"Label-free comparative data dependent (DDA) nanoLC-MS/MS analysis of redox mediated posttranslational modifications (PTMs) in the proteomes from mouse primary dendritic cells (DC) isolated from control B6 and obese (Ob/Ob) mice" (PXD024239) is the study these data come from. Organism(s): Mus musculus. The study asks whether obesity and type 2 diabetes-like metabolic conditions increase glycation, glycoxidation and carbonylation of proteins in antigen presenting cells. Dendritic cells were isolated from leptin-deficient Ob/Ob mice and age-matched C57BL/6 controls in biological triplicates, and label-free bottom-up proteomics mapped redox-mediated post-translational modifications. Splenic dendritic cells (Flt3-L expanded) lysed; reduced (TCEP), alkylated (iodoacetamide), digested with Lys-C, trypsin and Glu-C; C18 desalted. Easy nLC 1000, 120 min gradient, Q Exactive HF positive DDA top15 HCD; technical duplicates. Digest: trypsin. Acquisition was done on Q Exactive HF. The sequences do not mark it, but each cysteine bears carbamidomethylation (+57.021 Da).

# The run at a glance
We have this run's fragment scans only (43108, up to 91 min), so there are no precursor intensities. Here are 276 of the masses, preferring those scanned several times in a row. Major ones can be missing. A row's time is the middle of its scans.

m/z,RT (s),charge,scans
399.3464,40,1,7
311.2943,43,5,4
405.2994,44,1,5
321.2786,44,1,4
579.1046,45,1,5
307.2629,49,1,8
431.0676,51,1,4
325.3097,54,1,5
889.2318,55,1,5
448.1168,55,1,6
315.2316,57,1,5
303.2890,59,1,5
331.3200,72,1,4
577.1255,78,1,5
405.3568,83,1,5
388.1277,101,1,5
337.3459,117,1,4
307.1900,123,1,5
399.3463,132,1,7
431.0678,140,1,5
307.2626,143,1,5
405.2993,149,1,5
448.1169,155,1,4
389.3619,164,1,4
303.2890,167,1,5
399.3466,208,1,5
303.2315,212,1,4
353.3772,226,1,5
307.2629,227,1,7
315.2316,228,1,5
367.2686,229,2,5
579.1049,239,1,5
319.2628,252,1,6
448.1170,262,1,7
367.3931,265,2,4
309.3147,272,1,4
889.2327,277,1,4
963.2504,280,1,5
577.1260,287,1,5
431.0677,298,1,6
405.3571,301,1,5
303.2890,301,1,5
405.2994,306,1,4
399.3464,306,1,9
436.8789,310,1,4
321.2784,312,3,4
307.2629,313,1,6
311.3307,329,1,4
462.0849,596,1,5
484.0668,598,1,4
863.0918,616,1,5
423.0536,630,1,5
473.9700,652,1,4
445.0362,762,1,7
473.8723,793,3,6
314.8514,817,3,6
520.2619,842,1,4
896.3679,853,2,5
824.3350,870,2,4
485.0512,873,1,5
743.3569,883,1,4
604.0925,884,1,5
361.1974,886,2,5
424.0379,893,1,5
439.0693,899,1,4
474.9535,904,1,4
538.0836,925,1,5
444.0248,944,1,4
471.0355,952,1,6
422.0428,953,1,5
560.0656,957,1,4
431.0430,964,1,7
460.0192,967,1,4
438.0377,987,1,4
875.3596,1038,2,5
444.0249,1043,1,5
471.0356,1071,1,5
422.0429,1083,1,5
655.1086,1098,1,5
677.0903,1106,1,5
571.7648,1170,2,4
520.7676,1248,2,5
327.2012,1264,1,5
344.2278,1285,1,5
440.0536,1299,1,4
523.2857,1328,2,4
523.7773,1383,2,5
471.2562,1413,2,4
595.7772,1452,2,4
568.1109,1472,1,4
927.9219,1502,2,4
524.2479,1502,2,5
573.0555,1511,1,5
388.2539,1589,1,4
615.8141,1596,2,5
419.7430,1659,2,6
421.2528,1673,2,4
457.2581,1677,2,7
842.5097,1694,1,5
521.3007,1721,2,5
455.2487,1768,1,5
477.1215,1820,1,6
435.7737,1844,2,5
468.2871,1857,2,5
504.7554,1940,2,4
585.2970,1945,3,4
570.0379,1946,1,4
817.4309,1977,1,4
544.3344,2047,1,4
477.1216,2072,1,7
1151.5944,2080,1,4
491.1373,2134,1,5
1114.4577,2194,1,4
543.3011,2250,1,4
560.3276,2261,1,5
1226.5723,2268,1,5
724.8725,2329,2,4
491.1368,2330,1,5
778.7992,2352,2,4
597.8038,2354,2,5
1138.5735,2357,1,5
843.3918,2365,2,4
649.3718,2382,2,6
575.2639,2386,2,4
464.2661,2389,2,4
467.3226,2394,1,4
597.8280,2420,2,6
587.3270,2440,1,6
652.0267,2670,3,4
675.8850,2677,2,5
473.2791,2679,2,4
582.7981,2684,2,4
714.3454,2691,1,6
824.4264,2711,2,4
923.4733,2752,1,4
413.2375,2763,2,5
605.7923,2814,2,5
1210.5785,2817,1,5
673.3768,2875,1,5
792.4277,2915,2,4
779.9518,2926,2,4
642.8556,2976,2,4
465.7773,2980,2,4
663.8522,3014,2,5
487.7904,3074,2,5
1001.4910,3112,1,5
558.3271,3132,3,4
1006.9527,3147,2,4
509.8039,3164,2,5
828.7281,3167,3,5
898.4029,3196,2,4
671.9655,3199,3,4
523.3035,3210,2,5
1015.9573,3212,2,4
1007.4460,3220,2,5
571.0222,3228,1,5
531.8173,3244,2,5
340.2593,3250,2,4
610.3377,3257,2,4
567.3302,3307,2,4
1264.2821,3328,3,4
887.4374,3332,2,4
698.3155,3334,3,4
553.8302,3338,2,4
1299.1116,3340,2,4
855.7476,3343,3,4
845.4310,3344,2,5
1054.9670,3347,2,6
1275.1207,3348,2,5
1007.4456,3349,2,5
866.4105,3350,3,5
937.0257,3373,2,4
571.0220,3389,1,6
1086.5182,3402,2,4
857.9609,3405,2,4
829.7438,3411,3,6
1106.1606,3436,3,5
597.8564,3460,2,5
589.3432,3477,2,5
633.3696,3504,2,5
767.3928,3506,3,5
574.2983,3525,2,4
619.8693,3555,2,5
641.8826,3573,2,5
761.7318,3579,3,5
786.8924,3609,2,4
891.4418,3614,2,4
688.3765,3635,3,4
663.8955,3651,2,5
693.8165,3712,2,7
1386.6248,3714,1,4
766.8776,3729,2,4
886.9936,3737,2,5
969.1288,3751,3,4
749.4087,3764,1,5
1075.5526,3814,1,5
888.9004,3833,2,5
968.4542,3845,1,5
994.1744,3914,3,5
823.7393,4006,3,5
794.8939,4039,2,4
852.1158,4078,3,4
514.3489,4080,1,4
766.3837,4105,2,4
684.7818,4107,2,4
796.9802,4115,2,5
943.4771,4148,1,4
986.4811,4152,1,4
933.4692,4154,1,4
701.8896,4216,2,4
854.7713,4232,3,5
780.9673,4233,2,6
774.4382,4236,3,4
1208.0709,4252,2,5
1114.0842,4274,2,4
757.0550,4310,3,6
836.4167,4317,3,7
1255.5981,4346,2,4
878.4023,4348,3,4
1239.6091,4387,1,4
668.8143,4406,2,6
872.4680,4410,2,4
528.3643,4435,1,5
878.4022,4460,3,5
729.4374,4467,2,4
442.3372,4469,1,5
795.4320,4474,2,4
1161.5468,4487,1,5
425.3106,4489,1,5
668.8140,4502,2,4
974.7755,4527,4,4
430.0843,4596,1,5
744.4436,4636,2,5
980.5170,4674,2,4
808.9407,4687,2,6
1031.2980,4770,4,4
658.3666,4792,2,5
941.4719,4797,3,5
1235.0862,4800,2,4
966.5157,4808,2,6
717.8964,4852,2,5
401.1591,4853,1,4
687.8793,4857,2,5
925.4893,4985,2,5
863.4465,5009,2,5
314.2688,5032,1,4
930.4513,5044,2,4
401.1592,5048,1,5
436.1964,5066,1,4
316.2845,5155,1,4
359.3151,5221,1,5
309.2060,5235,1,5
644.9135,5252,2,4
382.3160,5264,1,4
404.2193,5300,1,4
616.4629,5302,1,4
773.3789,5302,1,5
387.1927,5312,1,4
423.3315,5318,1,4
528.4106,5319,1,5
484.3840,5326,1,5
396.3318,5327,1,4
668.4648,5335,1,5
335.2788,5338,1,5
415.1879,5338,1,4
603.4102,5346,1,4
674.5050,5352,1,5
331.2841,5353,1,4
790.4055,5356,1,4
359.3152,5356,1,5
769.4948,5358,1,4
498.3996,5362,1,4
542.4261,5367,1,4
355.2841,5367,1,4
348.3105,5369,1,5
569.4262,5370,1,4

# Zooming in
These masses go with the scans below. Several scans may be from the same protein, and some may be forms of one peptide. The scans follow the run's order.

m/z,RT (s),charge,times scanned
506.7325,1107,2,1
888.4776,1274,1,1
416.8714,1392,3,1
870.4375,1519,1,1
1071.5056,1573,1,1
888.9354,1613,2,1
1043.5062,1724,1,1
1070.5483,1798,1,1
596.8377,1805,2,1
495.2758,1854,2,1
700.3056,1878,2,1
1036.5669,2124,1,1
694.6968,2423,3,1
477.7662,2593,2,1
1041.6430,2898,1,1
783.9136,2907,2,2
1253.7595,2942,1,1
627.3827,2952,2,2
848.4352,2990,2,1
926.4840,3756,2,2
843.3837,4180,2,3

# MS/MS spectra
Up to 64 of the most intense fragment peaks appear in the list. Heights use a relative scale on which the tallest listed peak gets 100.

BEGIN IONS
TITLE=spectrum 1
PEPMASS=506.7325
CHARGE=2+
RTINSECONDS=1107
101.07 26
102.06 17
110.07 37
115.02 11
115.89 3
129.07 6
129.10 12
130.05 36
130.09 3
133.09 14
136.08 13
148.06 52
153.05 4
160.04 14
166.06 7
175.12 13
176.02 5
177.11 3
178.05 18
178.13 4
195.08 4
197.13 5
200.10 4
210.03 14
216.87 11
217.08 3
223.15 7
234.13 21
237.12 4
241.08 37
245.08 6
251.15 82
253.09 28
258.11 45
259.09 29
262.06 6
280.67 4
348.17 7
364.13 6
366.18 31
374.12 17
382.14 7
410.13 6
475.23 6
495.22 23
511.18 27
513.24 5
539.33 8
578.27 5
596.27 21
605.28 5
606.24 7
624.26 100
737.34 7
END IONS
Best match: LHDEEIQE (0.99)
Source protein: Vimentin (Vim, P20152)
Fragment annotation: 148.06 y1 | 251.15 b2 | 366.18 b3 | 495.22 b4 | 624.26 b5 | 737.34 b6 | 130.05 y1-18 | 258.11 y2-18 | 259.09 y2-17 | 348.17 b3-18 | 223.15 a2 | 596.27 a5 | 217.08 internal DE-28 | 245.08 internal DE | 253.09 internal HD | 364.13 internal HDE-18 | 374.12 internal DEE | 382.14 internal HDE | 511.18 internal HDEE | 101.07 immonium Q | 102.06 immonium E | 110.07 immonium H

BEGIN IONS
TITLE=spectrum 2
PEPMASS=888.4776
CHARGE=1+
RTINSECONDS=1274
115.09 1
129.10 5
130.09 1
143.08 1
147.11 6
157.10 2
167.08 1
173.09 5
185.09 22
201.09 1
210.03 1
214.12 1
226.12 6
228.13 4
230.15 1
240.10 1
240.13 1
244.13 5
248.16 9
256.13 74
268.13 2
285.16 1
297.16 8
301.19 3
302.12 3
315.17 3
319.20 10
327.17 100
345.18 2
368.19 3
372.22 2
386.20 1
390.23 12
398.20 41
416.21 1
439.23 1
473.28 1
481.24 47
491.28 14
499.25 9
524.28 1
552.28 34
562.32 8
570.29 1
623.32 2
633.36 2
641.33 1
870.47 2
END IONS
Best match: (+42.01)-AAAAATAATK (0.99)
Source protein: Very-long-chain (3R)-3-hydroxyacyl-CoA dehydratase 2 (Hacd2, Q9D3B1)
Fragment annotation: 147.11 y1 | 248.16 y2 | 319.20 y3 | 390.23 y4 | 491.28 y5 | 562.32 y6 | 633.36 y7 | 185.09 b2 | 256.13 b3 | 327.17 b4 | 398.20 b5 | 499.25 b6 | 570.29 b7 | 641.33 b8 | 129.10 y1-18 | 230.15 y2-18 | 301.19 y3-18 | 372.22 y4-18 | 481.24 b6-18 | 552.28 b7-18 | 623.32 b8-18 | 157.10 a2 | 228.13 a3 | 870.47 p-18 | 115.09 internal AA-28 | 143.08 internal AA | 173.09 internal AT | 214.12 internal AAA | 226.12 internal AAT-18 | 244.13 internal AAT | 285.16 internal AAAA | 315.17 internal AAAT | 345.18 internal TAAT

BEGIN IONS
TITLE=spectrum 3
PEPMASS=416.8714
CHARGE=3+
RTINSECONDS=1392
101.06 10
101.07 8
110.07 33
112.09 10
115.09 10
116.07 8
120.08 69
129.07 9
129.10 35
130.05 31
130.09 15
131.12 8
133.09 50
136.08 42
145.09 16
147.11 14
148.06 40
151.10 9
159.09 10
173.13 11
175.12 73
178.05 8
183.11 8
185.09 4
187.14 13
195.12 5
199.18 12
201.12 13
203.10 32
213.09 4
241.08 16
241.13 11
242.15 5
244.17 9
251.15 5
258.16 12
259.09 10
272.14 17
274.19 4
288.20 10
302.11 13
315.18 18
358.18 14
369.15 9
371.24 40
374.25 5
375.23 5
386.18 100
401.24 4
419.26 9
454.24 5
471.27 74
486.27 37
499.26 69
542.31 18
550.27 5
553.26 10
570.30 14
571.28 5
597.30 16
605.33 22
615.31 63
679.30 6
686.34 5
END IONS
Best match: RDNLAEDIM(+15.99)R (0.99)
Source protein: Vimentin (Vim, P20152)
Fragment annotation: 175.12 y1 | 550.27 y4 | 679.30 y5 | 272.14 b2 | 386.18 b3 | 499.26 b4 | 570.30 b5 | 258.16 y2-64 | 371.24 y3-64 | 486.27 y4-64 | 615.31 y5-64 | 686.34 y6-64 | 369.15 b3-17 | 241.13 b4-18^2+ | 358.18 a3 | 471.27 a4 | 542.31 a5 | 112.09 immonium R-17

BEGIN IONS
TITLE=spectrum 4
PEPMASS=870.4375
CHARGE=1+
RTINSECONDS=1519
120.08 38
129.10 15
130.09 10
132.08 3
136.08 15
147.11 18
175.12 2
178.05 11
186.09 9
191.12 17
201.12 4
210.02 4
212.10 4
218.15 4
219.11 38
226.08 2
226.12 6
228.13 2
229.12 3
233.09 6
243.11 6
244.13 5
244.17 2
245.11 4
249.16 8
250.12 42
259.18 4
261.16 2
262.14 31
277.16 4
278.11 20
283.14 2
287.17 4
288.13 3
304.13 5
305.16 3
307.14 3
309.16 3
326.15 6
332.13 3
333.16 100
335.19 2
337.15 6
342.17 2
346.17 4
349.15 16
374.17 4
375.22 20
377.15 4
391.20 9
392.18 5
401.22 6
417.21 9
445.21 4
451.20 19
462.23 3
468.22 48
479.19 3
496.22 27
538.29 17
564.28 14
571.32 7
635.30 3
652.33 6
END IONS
Best match: FANYIDK (0.99)
Source protein: Vimentin (Vim, P20152)
Fragment annotation: 147.11 y1 | 262.14 y2 | 375.22 y3 | 538.29 y4 | 652.33 y5 | 219.11 b2 | 333.16 b3 | 496.22 b4 | 129.10 y1-18 | 244.13 y2-18 | 635.30 y5-17 | 479.19 b4-17 | 191.12 a2 | 305.16 a3 | 468.22 a4 | 186.09 internal AN | 201.12 internal ID-28 | 229.12 internal ID | 249.16 internal YI-28 | 250.12 internal NY-28 | 277.16 internal YI | 278.11 internal NY | 349.15 internal ANY | 391.20 internal NYI | 392.18 internal YID | 462.23 internal ANYI | 120.08 immonium F | 136.08 immonium Y

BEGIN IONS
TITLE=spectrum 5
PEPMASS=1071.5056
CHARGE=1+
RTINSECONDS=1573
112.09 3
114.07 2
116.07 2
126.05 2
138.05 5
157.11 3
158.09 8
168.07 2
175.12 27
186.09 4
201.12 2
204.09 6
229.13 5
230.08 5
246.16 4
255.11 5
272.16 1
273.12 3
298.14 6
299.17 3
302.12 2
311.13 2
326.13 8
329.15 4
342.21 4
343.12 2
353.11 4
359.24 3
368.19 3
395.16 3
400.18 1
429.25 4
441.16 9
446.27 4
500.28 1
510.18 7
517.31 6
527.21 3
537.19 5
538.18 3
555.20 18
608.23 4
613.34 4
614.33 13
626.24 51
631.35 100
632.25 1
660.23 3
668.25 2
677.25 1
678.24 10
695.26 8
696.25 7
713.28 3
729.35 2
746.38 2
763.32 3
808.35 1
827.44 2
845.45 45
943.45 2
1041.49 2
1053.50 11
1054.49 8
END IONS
Best match: (-17.03)-QDVDNASLAR (0.99)
Source protein: Vimentin (Vim, P20152)
Fragment annotation: 175.12 y1 | 246.16 y2 | 359.24 y3 | 446.27 y4 | 517.31 y5 | 631.35 y6 | 746.38 y7 | 845.45 y8 | 326.13 b3 | 441.16 b4 | 555.20 b5 | 626.24 b6 | 713.28 b7 | 157.11 y1-18 | 500.28 y5-17 | 613.34 y6-18 | 614.33 y6-17 | 729.35 y7-17 | 827.44 y8-18 | 943.45 y9-17 | 537.19 b5-18 | 538.18 b5-17 | 608.23 b6-18 | 695.26 b7-18 | 696.25 b7-17 | 808.35 b8-18 | 298.14 a3 | 527.21 a5 | 1053.50 p-18 | 1054.49 p-17 | 158.09 internal NA-28 | 186.09 internal NA | 201.12 internal SL | 230.08 internal DN | 255.11 internal NAS-18 | 272.16 internal ASL | 273.12 internal NAS | 329.15 internal VDN | 400.18 internal VDNA | 112.09 immonium R-17

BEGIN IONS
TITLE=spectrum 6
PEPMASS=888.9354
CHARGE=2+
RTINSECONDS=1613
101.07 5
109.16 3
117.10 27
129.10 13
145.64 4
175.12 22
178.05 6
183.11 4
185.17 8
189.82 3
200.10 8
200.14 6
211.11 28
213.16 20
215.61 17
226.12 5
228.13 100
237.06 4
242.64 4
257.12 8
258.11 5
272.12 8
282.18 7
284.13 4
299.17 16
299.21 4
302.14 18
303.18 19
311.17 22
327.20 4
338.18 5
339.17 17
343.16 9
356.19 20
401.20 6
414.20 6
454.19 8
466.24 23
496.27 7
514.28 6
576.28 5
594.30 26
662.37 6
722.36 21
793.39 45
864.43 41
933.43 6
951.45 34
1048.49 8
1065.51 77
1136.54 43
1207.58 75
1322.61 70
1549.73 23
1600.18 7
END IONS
Best match: VQAGVDAANSAAQQYQR (0.99)
Source protein: Ras GTPase-activating-like protein IQGAP1 (Iqgap1, Q9JKF1)
Fragment annotation: 175.12 y1 | 303.18 y2 | 466.24 y3 | 594.30 y4 | 722.36 y5 | 793.39 y6 | 864.43 y7 | 951.45 y8 | 1065.51 y9 | 1136.54 y10 | 1207.58 y11 | 1322.61 y12 | 1549.73 y15 | 228.13 b2 | 299.17 b3 | 356.19 b4 | 1048.49 y9-17 | 211.11 b2-17 | 338.18 b4-18 | 339.17 b4-17 | 200.14 a2 | 200.10 internal QA | 257.12 internal QQ | 258.11 internal DAA | 272.12 internal GVD | 343.16 internal AGVD | 101.07 immonium Q

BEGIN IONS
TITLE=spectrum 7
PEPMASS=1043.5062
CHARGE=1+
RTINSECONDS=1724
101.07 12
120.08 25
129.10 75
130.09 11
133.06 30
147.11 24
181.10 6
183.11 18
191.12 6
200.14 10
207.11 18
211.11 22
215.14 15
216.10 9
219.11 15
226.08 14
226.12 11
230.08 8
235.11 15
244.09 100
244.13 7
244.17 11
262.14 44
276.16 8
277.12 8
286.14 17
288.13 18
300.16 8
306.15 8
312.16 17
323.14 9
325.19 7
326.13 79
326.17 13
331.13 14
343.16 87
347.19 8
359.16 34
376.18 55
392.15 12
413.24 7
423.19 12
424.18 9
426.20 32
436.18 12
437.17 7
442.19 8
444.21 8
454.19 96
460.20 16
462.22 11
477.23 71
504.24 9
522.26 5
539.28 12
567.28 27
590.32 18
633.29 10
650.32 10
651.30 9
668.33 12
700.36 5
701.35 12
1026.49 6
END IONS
Best match: (-17.03)-QVDQLTNDK (0.90)
Source protein: Vimentin (Vim, P20152)
Fragment annotation: 147.11 y1 | 262.14 y2 | 376.18 y3 | 477.23 y4 | 590.32 y5 | 211.11 b2 | 326.13 b3 | 454.19 b4 | 567.28 b5 | 668.33 b6 | 129.10 y1-18 | 244.13 y2-18 | 460.20 y4-17 | 700.36 y6-18 | 701.35 y6-17 | 436.18 b4-18 | 437.17 b4-17 | 650.32 b6-18 | 651.30 b6-17 | 183.11 a2 | 426.20 a4 | 539.28 a5 | 215.14 internal LT | 216.10 internal TN | 230.08 internal ND | 244.09 internal DQ | 331.13 internal TND | 343.16 internal VDQ | 101.07 immonium Q

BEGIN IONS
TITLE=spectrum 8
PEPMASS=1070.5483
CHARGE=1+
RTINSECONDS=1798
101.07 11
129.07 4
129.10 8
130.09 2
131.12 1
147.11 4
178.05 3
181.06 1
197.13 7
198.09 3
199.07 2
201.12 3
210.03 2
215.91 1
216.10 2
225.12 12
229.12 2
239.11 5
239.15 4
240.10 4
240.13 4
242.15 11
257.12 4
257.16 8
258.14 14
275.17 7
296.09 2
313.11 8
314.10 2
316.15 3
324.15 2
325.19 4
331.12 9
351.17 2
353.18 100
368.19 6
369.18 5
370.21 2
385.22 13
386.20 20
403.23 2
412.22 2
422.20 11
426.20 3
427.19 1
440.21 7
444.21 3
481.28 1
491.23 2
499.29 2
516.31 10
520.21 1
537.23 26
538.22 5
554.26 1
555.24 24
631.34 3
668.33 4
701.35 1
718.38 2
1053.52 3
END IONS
Best match: (-17.03)-QLQSDLQQK (0.99)
Source protein: Ras GTPase-activating-like protein IQGAP1 (Iqgap1, Q9JKF1)
Fragment annotation: 147.11 y1 | 275.17 y2 | 403.23 y3 | 516.31 y4 | 631.34 y5 | 718.38 y6 | 225.12 b2 | 353.18 b3 | 440.21 b4 | 555.24 b5 | 668.33 b6 | 129.10 y1-18 | 257.16 y2-18 | 385.22 y3-18 | 499.29 y4-17 | 422.20 b4-18 | 537.23 b5-18 | 197.13 a2 | 325.19 a3 | 412.22 a4 | 1053.52 p-17 | 198.09 internal QS-18 | 201.12 internal DL-28 | 216.10 internal QS | 229.12 internal DL | 242.15 internal LQ | 257.12 internal QQ | 313.11 internal QSD-18 | 316.15 internal SDL | 331.12 internal QSD | 370.21 internal LQQ | 444.21 internal LQSD | 101.07 immonium Q

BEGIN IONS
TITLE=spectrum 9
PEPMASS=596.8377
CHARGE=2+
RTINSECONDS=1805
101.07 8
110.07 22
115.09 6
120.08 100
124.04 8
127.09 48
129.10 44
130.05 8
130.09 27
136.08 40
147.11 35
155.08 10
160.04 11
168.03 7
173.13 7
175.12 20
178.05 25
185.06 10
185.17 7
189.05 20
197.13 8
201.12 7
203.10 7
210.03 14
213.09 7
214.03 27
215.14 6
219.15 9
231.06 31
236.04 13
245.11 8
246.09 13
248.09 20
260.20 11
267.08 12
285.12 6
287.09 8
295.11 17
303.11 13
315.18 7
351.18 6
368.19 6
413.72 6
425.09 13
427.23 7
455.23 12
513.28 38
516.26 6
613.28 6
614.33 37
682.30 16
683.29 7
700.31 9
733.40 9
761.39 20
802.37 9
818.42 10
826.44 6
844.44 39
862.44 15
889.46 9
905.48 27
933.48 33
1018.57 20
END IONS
Best match: RVAADTFTALK (0.99)
Source protein: Ras GTPase-activating-like protein IQGAP1 (Iqgap1, Q9JKF1)
Fragment annotation: 147.11 y1 | 260.20 y2 | 513.28 b5 | 614.33 b6 | 761.39 b7 | 862.44 b8 | 933.48 b9 | 129.10 y1-18 | 130.09 y1-17 | 1018.57 y10-18 | 844.44 b8-18 | 733.40 a7 | 905.48 a9 | 120.08 immonium F

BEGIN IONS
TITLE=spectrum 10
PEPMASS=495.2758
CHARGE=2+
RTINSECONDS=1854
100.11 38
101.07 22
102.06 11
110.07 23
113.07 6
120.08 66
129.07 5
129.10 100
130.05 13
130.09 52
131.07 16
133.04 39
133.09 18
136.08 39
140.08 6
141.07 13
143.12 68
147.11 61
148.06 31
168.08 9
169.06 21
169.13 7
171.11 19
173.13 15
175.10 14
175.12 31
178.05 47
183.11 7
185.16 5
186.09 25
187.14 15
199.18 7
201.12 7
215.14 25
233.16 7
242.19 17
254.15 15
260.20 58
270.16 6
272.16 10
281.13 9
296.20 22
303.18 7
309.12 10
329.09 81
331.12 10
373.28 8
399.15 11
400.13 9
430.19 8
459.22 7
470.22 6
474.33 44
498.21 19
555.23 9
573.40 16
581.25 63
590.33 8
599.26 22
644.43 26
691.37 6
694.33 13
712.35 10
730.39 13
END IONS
Best match: QGCAVTLLK (0.99)
Source protein: Ras GTPase-activating-like protein IQGAP1 (Iqgap1, Q9JKF1)
Fragment annotation: 147.11 y1 | 260.20 y2 | 373.28 y3 | 474.33 y4 | 573.40 y5 | 644.43 y6 | 186.09 b2 | 129.10 y1-18 | 130.09 y1-17 | 242.19 y2-18 | 168.08 b2-18 | 169.06 b2-17 | 329.09 b3-17 | 399.15 b4-18 | 400.13 b4-17 | 498.21 b5-18 | 599.26 b6-18 | 712.35 b7-18 | 101.07 a1 | 254.15 internal AVT-18 | 272.16 internal AVT | 133.04 immonium C(cam)

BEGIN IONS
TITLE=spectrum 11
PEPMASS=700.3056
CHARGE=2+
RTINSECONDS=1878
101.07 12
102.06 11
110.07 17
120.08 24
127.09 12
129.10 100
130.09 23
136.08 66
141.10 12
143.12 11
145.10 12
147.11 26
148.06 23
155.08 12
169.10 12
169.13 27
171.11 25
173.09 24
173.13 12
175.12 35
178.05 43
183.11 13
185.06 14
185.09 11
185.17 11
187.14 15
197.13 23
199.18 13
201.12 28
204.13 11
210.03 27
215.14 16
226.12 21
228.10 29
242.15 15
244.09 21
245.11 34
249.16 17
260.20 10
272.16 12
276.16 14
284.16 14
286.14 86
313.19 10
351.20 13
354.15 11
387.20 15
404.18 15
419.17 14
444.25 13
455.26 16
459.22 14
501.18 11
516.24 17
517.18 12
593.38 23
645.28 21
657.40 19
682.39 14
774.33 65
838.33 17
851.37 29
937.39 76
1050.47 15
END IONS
Best match: LGDLYEEEM(+15.99)RE (0.30)
Source protein: Vimentin (Vim, P20152), if the peptide is right
Fragment annotation: 148.06 y1 | 838.33 y6 | 171.11 b2 | 286.14 b3 | 387.20 y3-64 | 516.24 y4-64 | 645.28 y5-64 | 774.33 y6-64 | 937.39 y7-64 | 1050.47 y8-64 | 143.12 a2 | 102.06 immonium E | 136.08 immonium Y

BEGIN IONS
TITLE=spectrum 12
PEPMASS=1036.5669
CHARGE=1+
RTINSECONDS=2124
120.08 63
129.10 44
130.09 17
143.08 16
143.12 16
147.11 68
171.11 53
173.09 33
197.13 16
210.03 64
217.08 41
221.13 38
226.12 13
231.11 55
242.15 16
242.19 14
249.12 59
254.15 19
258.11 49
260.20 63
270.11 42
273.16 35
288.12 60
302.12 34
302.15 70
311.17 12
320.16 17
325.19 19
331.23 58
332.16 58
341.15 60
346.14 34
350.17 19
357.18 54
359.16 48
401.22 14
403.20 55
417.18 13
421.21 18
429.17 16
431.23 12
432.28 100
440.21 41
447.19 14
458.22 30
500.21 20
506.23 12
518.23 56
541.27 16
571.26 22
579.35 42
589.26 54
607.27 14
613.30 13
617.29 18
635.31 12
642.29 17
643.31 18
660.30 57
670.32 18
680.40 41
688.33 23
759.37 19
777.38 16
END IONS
Compared with scan 9, the neutral mass is about 156.10 Da lighter. Recurring here: that scan's y1 and y2. Shifted by that mass: scan 9's b5 to 357.18 (b4 here), b6 to 458.22 (b5 here), b9 to 777.38 (b8 here).
Best match: VAADTFTALK (0.99)
Source protein: Ras GTPase-activating-like protein IQGAP1 (Iqgap1, Q9JKF1)
Fragment annotation: 147.11 y1 | 260.20 y2 | 331.23 y3 | 432.28 y4 | 579.35 y5 | 680.40 y6 | 171.11 b2 | 242.15 b3 | 357.18 b4 | 458.22 b5 | 777.38 b8 | 129.10 y1-18 | 242.19 y2-18 | 440.21 b5-18 | 688.33 b7-18 | 759.37 b8-18 | 143.12 a2 | 258.11 internal AAD | 270.11 internal ADT-18 | 288.12 internal ADT | 302.15 internal FTA-18 | 320.16 internal FTA | 332.16 internal TFT-18 | 350.17 internal TFT | 359.16 internal AADT | 421.21 internal TFTA | 120.08 immonium F

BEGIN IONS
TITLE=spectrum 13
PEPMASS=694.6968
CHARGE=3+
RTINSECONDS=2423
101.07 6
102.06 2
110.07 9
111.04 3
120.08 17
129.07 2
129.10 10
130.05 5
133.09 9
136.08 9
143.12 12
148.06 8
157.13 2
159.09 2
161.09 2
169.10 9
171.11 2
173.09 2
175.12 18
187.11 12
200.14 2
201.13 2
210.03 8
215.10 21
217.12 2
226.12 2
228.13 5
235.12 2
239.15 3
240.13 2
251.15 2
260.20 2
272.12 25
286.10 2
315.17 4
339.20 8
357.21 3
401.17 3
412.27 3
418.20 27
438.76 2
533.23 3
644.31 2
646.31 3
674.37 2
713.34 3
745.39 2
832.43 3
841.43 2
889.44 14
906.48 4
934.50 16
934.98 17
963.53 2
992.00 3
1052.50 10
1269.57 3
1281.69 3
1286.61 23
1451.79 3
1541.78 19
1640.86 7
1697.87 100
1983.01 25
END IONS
Best match: VDGLGVVRPHYGSVLDNER (0.99)
Source protein: Ras GTPase-activating-like protein IQGAP1 (Iqgap1, Q9JKF1)
Fragment annotation: 175.12 y1 | 418.20 y3 | 533.23 y4 | 646.31 y5 | 745.39 y6 | 832.43 y7 | 889.44 y8 | 1052.50 y9 | 1286.61 y11 | 1541.78 y13 | 1640.86 y14 | 1697.87 y15 | 934.50 y17^2+ | 1983.01 y18 | 992.00 y18^2+ | 215.10 b2 | 272.12 b3 | 401.17 y3-17 | 1269.57 y11-17 | 713.34 y12-17^2+ | 438.76 b9-17^2+ | 187.11 a2 | 143.12 internal GL-28 | 171.11 internal GL | 228.13 internal GLG | 357.21 internal GSVL | 412.27 internal GVVR | 102.06 immonium E | 110.07 immonium H | 136.08 immonium Y

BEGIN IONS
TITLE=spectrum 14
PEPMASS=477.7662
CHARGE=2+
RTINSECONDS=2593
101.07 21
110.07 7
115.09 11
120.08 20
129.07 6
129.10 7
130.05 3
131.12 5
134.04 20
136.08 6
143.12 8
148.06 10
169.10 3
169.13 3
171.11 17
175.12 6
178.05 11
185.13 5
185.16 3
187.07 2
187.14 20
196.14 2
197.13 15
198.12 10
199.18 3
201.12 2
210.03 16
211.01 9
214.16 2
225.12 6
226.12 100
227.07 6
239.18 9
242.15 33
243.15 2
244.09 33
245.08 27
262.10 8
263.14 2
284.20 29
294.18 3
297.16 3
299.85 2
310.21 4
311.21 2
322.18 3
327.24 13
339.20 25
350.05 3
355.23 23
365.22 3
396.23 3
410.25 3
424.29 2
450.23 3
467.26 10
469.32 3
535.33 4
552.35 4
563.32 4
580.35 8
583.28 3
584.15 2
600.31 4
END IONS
Best match: LGLAPQIQD (0.80) / LGIAPQIQD (0.15)
Mass alone cannot separate the I and L versions.
Source protein: Ras GTPase-activating-like protein IQGAP1 (Iqgap1, Q9JKF1) (or a close relative)
Fragment annotation (top candidate): 134.04 y1 | 262.10 y2 | 600.31 y5 | 171.11 b2 | 284.20 b3 | 355.23 b4 | 580.35 b6 | 244.09 y2-18 | 245.08 y2-17 | 583.28 y5-17 | 563.32 b6-17 | 143.12 a2 | 327.24 a4 | 552.35 a6 | 242.15 internal GLA | 297.16 internal APQ | 339.20 internal PQI | 467.26 internal PQIQ | 101.07 immonium Q

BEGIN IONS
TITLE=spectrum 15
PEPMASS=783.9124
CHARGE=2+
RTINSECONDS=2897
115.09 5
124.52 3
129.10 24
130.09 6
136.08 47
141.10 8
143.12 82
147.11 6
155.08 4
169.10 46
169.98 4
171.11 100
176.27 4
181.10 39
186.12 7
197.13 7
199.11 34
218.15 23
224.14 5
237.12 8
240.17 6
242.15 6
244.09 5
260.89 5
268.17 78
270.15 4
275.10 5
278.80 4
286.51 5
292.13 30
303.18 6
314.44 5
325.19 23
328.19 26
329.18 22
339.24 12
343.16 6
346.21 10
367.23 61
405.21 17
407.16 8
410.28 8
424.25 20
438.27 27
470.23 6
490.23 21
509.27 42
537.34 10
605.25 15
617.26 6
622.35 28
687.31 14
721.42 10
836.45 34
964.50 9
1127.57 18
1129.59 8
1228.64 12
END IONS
Best match: GLAPTYQDVLYQAK (0.99)
Source protein: Ras GTPase-activating-like protein IQGAP1 (Iqgap1, Q9JKF1)
Fragment annotation: 147.11 y1 | 218.15 y2 | 346.21 y3 | 509.27 y4 | 622.35 y5 | 721.42 y6 | 836.45 y7 | 964.50 y8 | 1127.57 y9 | 171.11 b2 | 242.15 b3 | 129.10 y1-18 | 130.09 y1-17 | 329.18 y3-17 | 224.14 b3-18 | 143.12 a2 | 141.10 internal AP-28 | 169.10 internal AP | 181.10 internal PT-18 | 199.11 internal PT | 244.09 internal QD | 270.15 internal APT | 292.13 internal YQ | 405.21 internal LYQ | 407.16 internal YQD | 490.23 internal PTYQ | 605.25 internal PTYQD | 136.08 immonium Y

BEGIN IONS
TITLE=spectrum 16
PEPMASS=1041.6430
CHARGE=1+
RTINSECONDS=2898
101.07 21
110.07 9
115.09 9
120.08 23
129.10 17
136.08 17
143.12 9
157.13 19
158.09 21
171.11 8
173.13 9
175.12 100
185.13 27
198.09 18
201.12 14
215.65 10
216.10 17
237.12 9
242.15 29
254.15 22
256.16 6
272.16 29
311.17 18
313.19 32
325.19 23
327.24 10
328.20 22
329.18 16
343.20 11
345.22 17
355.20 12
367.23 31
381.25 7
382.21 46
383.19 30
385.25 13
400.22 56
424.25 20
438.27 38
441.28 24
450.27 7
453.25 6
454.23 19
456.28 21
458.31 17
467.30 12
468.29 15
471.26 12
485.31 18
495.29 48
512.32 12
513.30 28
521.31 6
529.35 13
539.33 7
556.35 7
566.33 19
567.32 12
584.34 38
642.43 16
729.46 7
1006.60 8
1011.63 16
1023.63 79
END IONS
Best match: ALQSLALGLR (0.99)
Source protein: Ras GTPase-activating-like protein IQGAP1 (Iqgap1, Q9JKF1)
Fragment annotation: 175.12 y1 | 345.22 y3 | 458.31 y4 | 529.35 y5 | 642.43 y6 | 729.46 y7 | 185.13 b2 | 313.19 b3 | 400.22 b4 | 513.30 b5 | 584.34 b6 | 512.32 y5-17 | 495.29 b5-18 | 566.33 b6-18 | 567.32 b6-17 | 157.13 a2 | 485.31 a5 | 556.35 a6 | 1023.63 p-18 | 143.12 internal LG-28 | 171.11 internal LG | 173.13 internal SL-28 | 198.09 internal QS-18 | 201.12 internal SL | 216.10 internal QS | 242.15 internal LQ | 254.15 internal SLA-18 | 272.16 internal SLA | 311.17 internal LQS-18 | 329.18 internal LQS | 385.25 internal SLAL | 101.07 immonium Q

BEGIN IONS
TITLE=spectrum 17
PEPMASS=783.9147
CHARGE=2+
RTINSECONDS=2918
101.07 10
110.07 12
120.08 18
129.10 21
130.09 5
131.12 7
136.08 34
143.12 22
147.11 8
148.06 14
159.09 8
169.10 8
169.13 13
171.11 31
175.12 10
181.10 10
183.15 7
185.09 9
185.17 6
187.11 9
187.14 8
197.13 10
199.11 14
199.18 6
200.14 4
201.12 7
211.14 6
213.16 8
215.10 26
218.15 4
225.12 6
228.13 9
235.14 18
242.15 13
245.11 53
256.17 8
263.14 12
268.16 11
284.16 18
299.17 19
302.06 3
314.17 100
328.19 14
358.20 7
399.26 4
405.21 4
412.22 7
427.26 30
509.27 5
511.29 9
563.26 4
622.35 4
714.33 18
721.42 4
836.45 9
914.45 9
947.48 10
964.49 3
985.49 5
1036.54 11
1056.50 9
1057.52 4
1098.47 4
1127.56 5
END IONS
The same precursor as scan 15 and at about the same time. Recurring here: scan 15's y1, y2, y4, y5, y6, y7, y8 and y9.
Best match: GLAPTYQDVLYQAK (0.99)
Source protein: Ras GTPase-activating-like protein IQGAP1 (Iqgap1, Q9JKF1)
Fragment annotation: 147.11 y1 | 218.15 y2 | 509.27 y4 | 622.35 y5 | 721.42 y6 | 836.45 y7 | 964.49 y8 | 1127.56 y9 | 171.11 b2 | 242.15 b3 | 129.10 y1-18 | 130.09 y1-17 | 200.14 y2-18 | 201.12 y2-17 | 947.48 y8-17 | 714.33 b7-17 | 143.12 a2 | 328.19 internal DVL | 405.21 internal LYQ | 101.07 immonium Q | 136.08 immonium Y

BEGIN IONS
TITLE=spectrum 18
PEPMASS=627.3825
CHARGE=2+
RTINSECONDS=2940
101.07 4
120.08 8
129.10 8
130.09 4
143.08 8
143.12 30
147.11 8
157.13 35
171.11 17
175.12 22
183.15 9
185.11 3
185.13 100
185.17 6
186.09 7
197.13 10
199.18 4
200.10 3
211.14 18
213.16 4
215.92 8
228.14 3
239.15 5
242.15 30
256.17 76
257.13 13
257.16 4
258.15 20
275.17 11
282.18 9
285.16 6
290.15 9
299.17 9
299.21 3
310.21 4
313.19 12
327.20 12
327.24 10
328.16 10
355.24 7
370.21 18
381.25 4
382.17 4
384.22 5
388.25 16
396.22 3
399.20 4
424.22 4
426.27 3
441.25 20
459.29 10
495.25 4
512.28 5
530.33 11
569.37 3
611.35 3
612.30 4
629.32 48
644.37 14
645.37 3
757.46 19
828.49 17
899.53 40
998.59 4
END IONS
Best match: LAAVAAINAAIQK (0.99)
Source protein: Ras GTPase-activating-like protein IQGAP1 (Iqgap1, Q9JKF1)
Fragment annotation: 147.11 y1 | 275.17 y2 | 388.25 y3 | 459.29 y4 | 530.33 y5 | 644.37 y6 | 757.46 y7 | 828.49 y8 | 899.53 y9 | 998.59 y10 | 185.13 b2 | 256.17 b3 | 355.24 b4 | 426.27 b5 | 129.10 y1-18 | 130.09 y1-17 | 257.16 y2-18 | 258.15 y2-17 | 157.13 a2 | 327.24 a4 | 143.08 internal AA | 143.12 internal AV-28 | 171.11 internal AV | 186.09 internal NA | 228.14 internal IN | 242.15 internal IQ | 299.17 internal AIN | 313.19 internal AIQ | 370.21 internal AAIN | 384.22 internal AAIQ | 101.07 immonium Q

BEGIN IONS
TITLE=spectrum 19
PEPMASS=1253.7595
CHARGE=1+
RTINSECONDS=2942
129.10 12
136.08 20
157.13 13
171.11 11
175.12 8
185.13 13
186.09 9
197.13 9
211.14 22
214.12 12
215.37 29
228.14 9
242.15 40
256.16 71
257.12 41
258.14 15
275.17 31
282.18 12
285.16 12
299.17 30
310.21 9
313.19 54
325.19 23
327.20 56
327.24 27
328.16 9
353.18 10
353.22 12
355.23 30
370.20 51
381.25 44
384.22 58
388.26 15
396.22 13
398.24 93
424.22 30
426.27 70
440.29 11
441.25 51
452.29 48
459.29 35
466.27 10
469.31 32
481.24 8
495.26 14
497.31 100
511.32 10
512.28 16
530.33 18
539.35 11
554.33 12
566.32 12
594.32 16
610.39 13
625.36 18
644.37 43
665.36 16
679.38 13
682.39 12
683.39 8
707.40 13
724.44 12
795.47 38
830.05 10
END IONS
Same neutral mass as scan 18, in a different charge state and at about the same time. Recurring here: that scan's b3, b4, b5, y2, y3, y4, y5 and y6.
Best match: LAAVAAINAAIQK (0.99)
Source protein: Ras GTPase-activating-like protein IQGAP1 (Iqgap1, Q9JKF1)
Fragment annotation: 275.17 y2 | 388.26 y3 | 459.29 y4 | 530.33 y5 | 644.37 y6 | 185.13 b2 | 256.16 b3 | 355.23 b4 | 426.27 b5 | 497.31 b6 | 610.39 b7 | 724.44 b8 | 795.47 b9 | 129.10 y1-18 | 707.40 b8-17 | 157.13 a2 | 327.24 a4 | 469.31 a6 | 242.15 internal AAV | 257.12 internal NAA | 299.17 internal AIN | 313.19 internal AIQ | 384.22 internal AAIQ

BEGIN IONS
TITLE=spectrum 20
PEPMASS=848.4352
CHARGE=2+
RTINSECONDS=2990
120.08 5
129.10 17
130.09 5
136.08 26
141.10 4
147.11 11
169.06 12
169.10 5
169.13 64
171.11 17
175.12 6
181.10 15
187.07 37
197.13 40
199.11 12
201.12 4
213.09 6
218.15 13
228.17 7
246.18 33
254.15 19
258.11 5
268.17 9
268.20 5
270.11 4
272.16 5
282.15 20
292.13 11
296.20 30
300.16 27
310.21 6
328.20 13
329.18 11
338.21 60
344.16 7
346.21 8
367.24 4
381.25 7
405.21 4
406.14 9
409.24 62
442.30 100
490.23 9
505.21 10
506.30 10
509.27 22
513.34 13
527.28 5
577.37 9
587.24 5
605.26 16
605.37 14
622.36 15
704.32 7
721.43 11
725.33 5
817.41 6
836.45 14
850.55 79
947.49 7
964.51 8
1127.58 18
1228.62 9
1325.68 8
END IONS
Relative to scan 17, the neutral mass is about 129.04 Da heavier. Shared peaks include scan 17's y1, y2, y4, y5, y6, y7, y8 and y9. Moved by the same mass: scan 17's b2 to 300.16 (b3 here).
Best match: EGLAPTYQDVLYQAK (0.99)
Source protein: Ras GTPase-activating-like protein IQGAP1 (Iqgap1, Q9JKF1)
Fragment annotation: 147.11 y1 | 218.15 y2 | 346.21 y3 | 509.27 y4 | 622.36 y5 | 721.43 y6 | 836.45 y7 | 964.51 y8 | 1127.58 y9 | 1228.62 y10 | 1325.68 y11 | 187.07 b2 | 300.16 b3 | 129.10 y1-18 | 130.09 y1-17 | 201.12 y2-17 | 328.20 y3-18 | 329.18 y3-17 | 947.49 y8-17 | 169.06 b2-18 | 282.15 b3-18 | 272.16 a3 | 405.21 internal LYQ | 490.23 internal PTYQ | 605.26 internal PTYQD | 704.32 internal PTYQDV | 136.08 immonium Y

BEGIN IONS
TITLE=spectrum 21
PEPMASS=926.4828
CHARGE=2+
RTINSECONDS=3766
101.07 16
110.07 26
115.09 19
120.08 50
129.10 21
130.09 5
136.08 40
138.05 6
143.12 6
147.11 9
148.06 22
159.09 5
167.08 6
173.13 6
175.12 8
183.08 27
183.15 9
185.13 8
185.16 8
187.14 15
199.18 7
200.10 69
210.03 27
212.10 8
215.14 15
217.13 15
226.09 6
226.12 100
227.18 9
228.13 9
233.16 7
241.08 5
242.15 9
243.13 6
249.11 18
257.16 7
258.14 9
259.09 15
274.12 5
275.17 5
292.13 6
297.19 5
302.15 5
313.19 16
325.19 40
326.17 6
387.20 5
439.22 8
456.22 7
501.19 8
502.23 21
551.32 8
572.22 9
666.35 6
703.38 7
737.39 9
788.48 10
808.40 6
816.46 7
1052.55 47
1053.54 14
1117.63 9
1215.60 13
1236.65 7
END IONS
Best match: AQLPQVYPFAADLYQK (0.99)
Source protein: Ras GTPase-activating-like protein IQGAP1 (Iqgap1, Q9JKF1)
Fragment annotation: 147.11 y1 | 275.17 y2 | 551.32 y4 | 666.35 y5 | 737.39 y6 | 808.40 y7 | 1052.55 y9 | 1215.60 y10 | 200.10 b2 | 313.19 b3 | 129.10 y1-18 | 130.09 y1-17 | 257.16 y2-18 | 258.14 y2-17 | 183.08 b2-17 | 325.19 internal PQV | 101.07 immonium Q | 120.08 immonium F | 136.08 immonium Y

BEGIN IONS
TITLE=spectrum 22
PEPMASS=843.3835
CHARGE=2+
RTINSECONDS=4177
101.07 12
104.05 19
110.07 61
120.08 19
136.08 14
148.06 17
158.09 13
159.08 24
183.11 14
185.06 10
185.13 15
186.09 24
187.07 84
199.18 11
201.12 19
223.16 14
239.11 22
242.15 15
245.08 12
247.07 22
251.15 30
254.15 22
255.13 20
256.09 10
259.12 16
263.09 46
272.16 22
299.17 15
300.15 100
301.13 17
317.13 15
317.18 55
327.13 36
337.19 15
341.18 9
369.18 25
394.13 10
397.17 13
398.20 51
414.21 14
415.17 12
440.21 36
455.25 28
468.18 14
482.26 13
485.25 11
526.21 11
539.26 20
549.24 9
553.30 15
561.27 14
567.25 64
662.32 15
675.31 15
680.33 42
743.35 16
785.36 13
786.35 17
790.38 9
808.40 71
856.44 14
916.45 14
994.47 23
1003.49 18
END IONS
Best match: HTDNVIQWLNAMDE (0.99)
Source protein: Ras GTPase-activating-like protein IQGAP1 (Iqgap1, Q9JKF1)
Fragment annotation: 148.06 y1 | 263.09 y2 | 394.13 y3 | 239.11 b2 | 468.18 b4 | 567.25 b5 | 680.33 b6 | 808.40 b7 | 994.47 b8 | 245.08 y2-18 | 549.24 b5-18 | 662.32 b6-18 | 790.38 b7-18 | 539.26 a5 | 299.17 internal LNA | 317.13 internal NAM | 414.21 internal WLN | 485.25 internal WLNA | 101.07 immonium Q | 104.05 immonium M | 110.07 immonium H

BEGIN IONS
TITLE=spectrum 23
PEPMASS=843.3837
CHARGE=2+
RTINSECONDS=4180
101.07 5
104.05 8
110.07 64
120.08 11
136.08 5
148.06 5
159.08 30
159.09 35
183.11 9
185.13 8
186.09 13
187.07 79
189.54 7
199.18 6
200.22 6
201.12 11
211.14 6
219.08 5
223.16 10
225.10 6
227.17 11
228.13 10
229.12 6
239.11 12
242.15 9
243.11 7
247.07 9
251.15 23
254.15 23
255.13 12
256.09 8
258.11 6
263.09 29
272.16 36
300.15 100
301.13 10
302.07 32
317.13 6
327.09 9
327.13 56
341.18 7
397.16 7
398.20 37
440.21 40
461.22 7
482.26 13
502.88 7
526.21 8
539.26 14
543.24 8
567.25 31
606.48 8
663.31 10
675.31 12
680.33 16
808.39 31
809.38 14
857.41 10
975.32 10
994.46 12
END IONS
The same precursor as scan 22 and at about the same time. Recurring here: scan 22's b2, b5, b6, b7, b8, y1 and y2.
Best match: HTDNVIQWLNAMDE (0.99)
Source protein: Ras GTPase-activating-like protein IQGAP1 (Iqgap1, Q9JKF1)
Fragment annotation: 148.06 y1 | 263.09 y2 | 239.11 b2 | 567.25 b5 | 680.33 b6 | 808.39 b7 | 994.46 b8 | 663.31 b6-17 | 539.26 a5 | 317.13 internal NAM | 101.07 immonium Q | 104.05 immonium M | 110.07 immonium H | 159.09 immonium W

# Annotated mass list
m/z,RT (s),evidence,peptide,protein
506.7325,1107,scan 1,LHDEEIQE,Vim
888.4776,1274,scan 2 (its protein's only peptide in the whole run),(+42.01)-AAAAATAATK,Hacd2 (rests on one peptide)
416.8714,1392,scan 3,RDNLAEDIM(+15.99)R,Vim
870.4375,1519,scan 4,FANYIDK,Vim
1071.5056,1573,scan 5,(-17.03)-QDVDNASLAR,Vim
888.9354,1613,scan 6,VQAGVDAANSAAQQYQR,Iqgap1
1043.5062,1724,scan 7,(-17.03)-QVDQLTNDK,Vim
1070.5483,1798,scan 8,(-17.03)-QLQSDLQQK,Iqgap1
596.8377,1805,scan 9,RVAADTFTALK,Iqgap1
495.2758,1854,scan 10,QGCAVTLLK,Iqgap1
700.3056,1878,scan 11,LGDLYEEEM(+15.99)RE (only a guess),"Vim, if the peptide is right"
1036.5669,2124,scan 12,VAADTFTALK,Iqgap1
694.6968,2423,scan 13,VDGLGVVRPHYGSVLDNER,Iqgap1
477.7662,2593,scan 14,LGLAPQIQD (I or L uncertain),Iqgap1 (or a close relative)
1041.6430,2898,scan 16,ALQSLALGLR,Iqgap1
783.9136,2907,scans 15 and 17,GLAPTYQDVLYQAK,Iqgap1
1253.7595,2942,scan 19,LAAVAAINAAIQK,Iqgap1
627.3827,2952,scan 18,LAAVAAINAAIQK,Iqgap1
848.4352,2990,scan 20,EGLAPTYQDVLYQAK,Iqgap1
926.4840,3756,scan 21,AQLPQVYPFAADLYQK,Iqgap1
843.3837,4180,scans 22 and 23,HTDNVIQWLNAMDE,Iqgap1

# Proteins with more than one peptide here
- Scans 1, 3, 4, 5 and 7: 5 peptides of Vimentin (Vim, P20152). These scans cover residues 114-120, 160-168, 175-184, 208-217 and 237-244 of its 466 residues. Scan 11 may belong here too.
- Scans 6, 8, 9, 10, 12, 13, 14, 15, 16, 17, 18, 19, 20, 21, 22 and 23: 13 peptides of Ras GTPase-activating-like protein IQGAP1 (Iqgap1, Q9JKF1). These scans cover residues 7-25, 112-125, 162-170, 231-241, 252-266, 318-336, 349-357, 371-387, 389-401 and 416-431 of its 1657 residues. 1 of the peptides could also come from a close relative.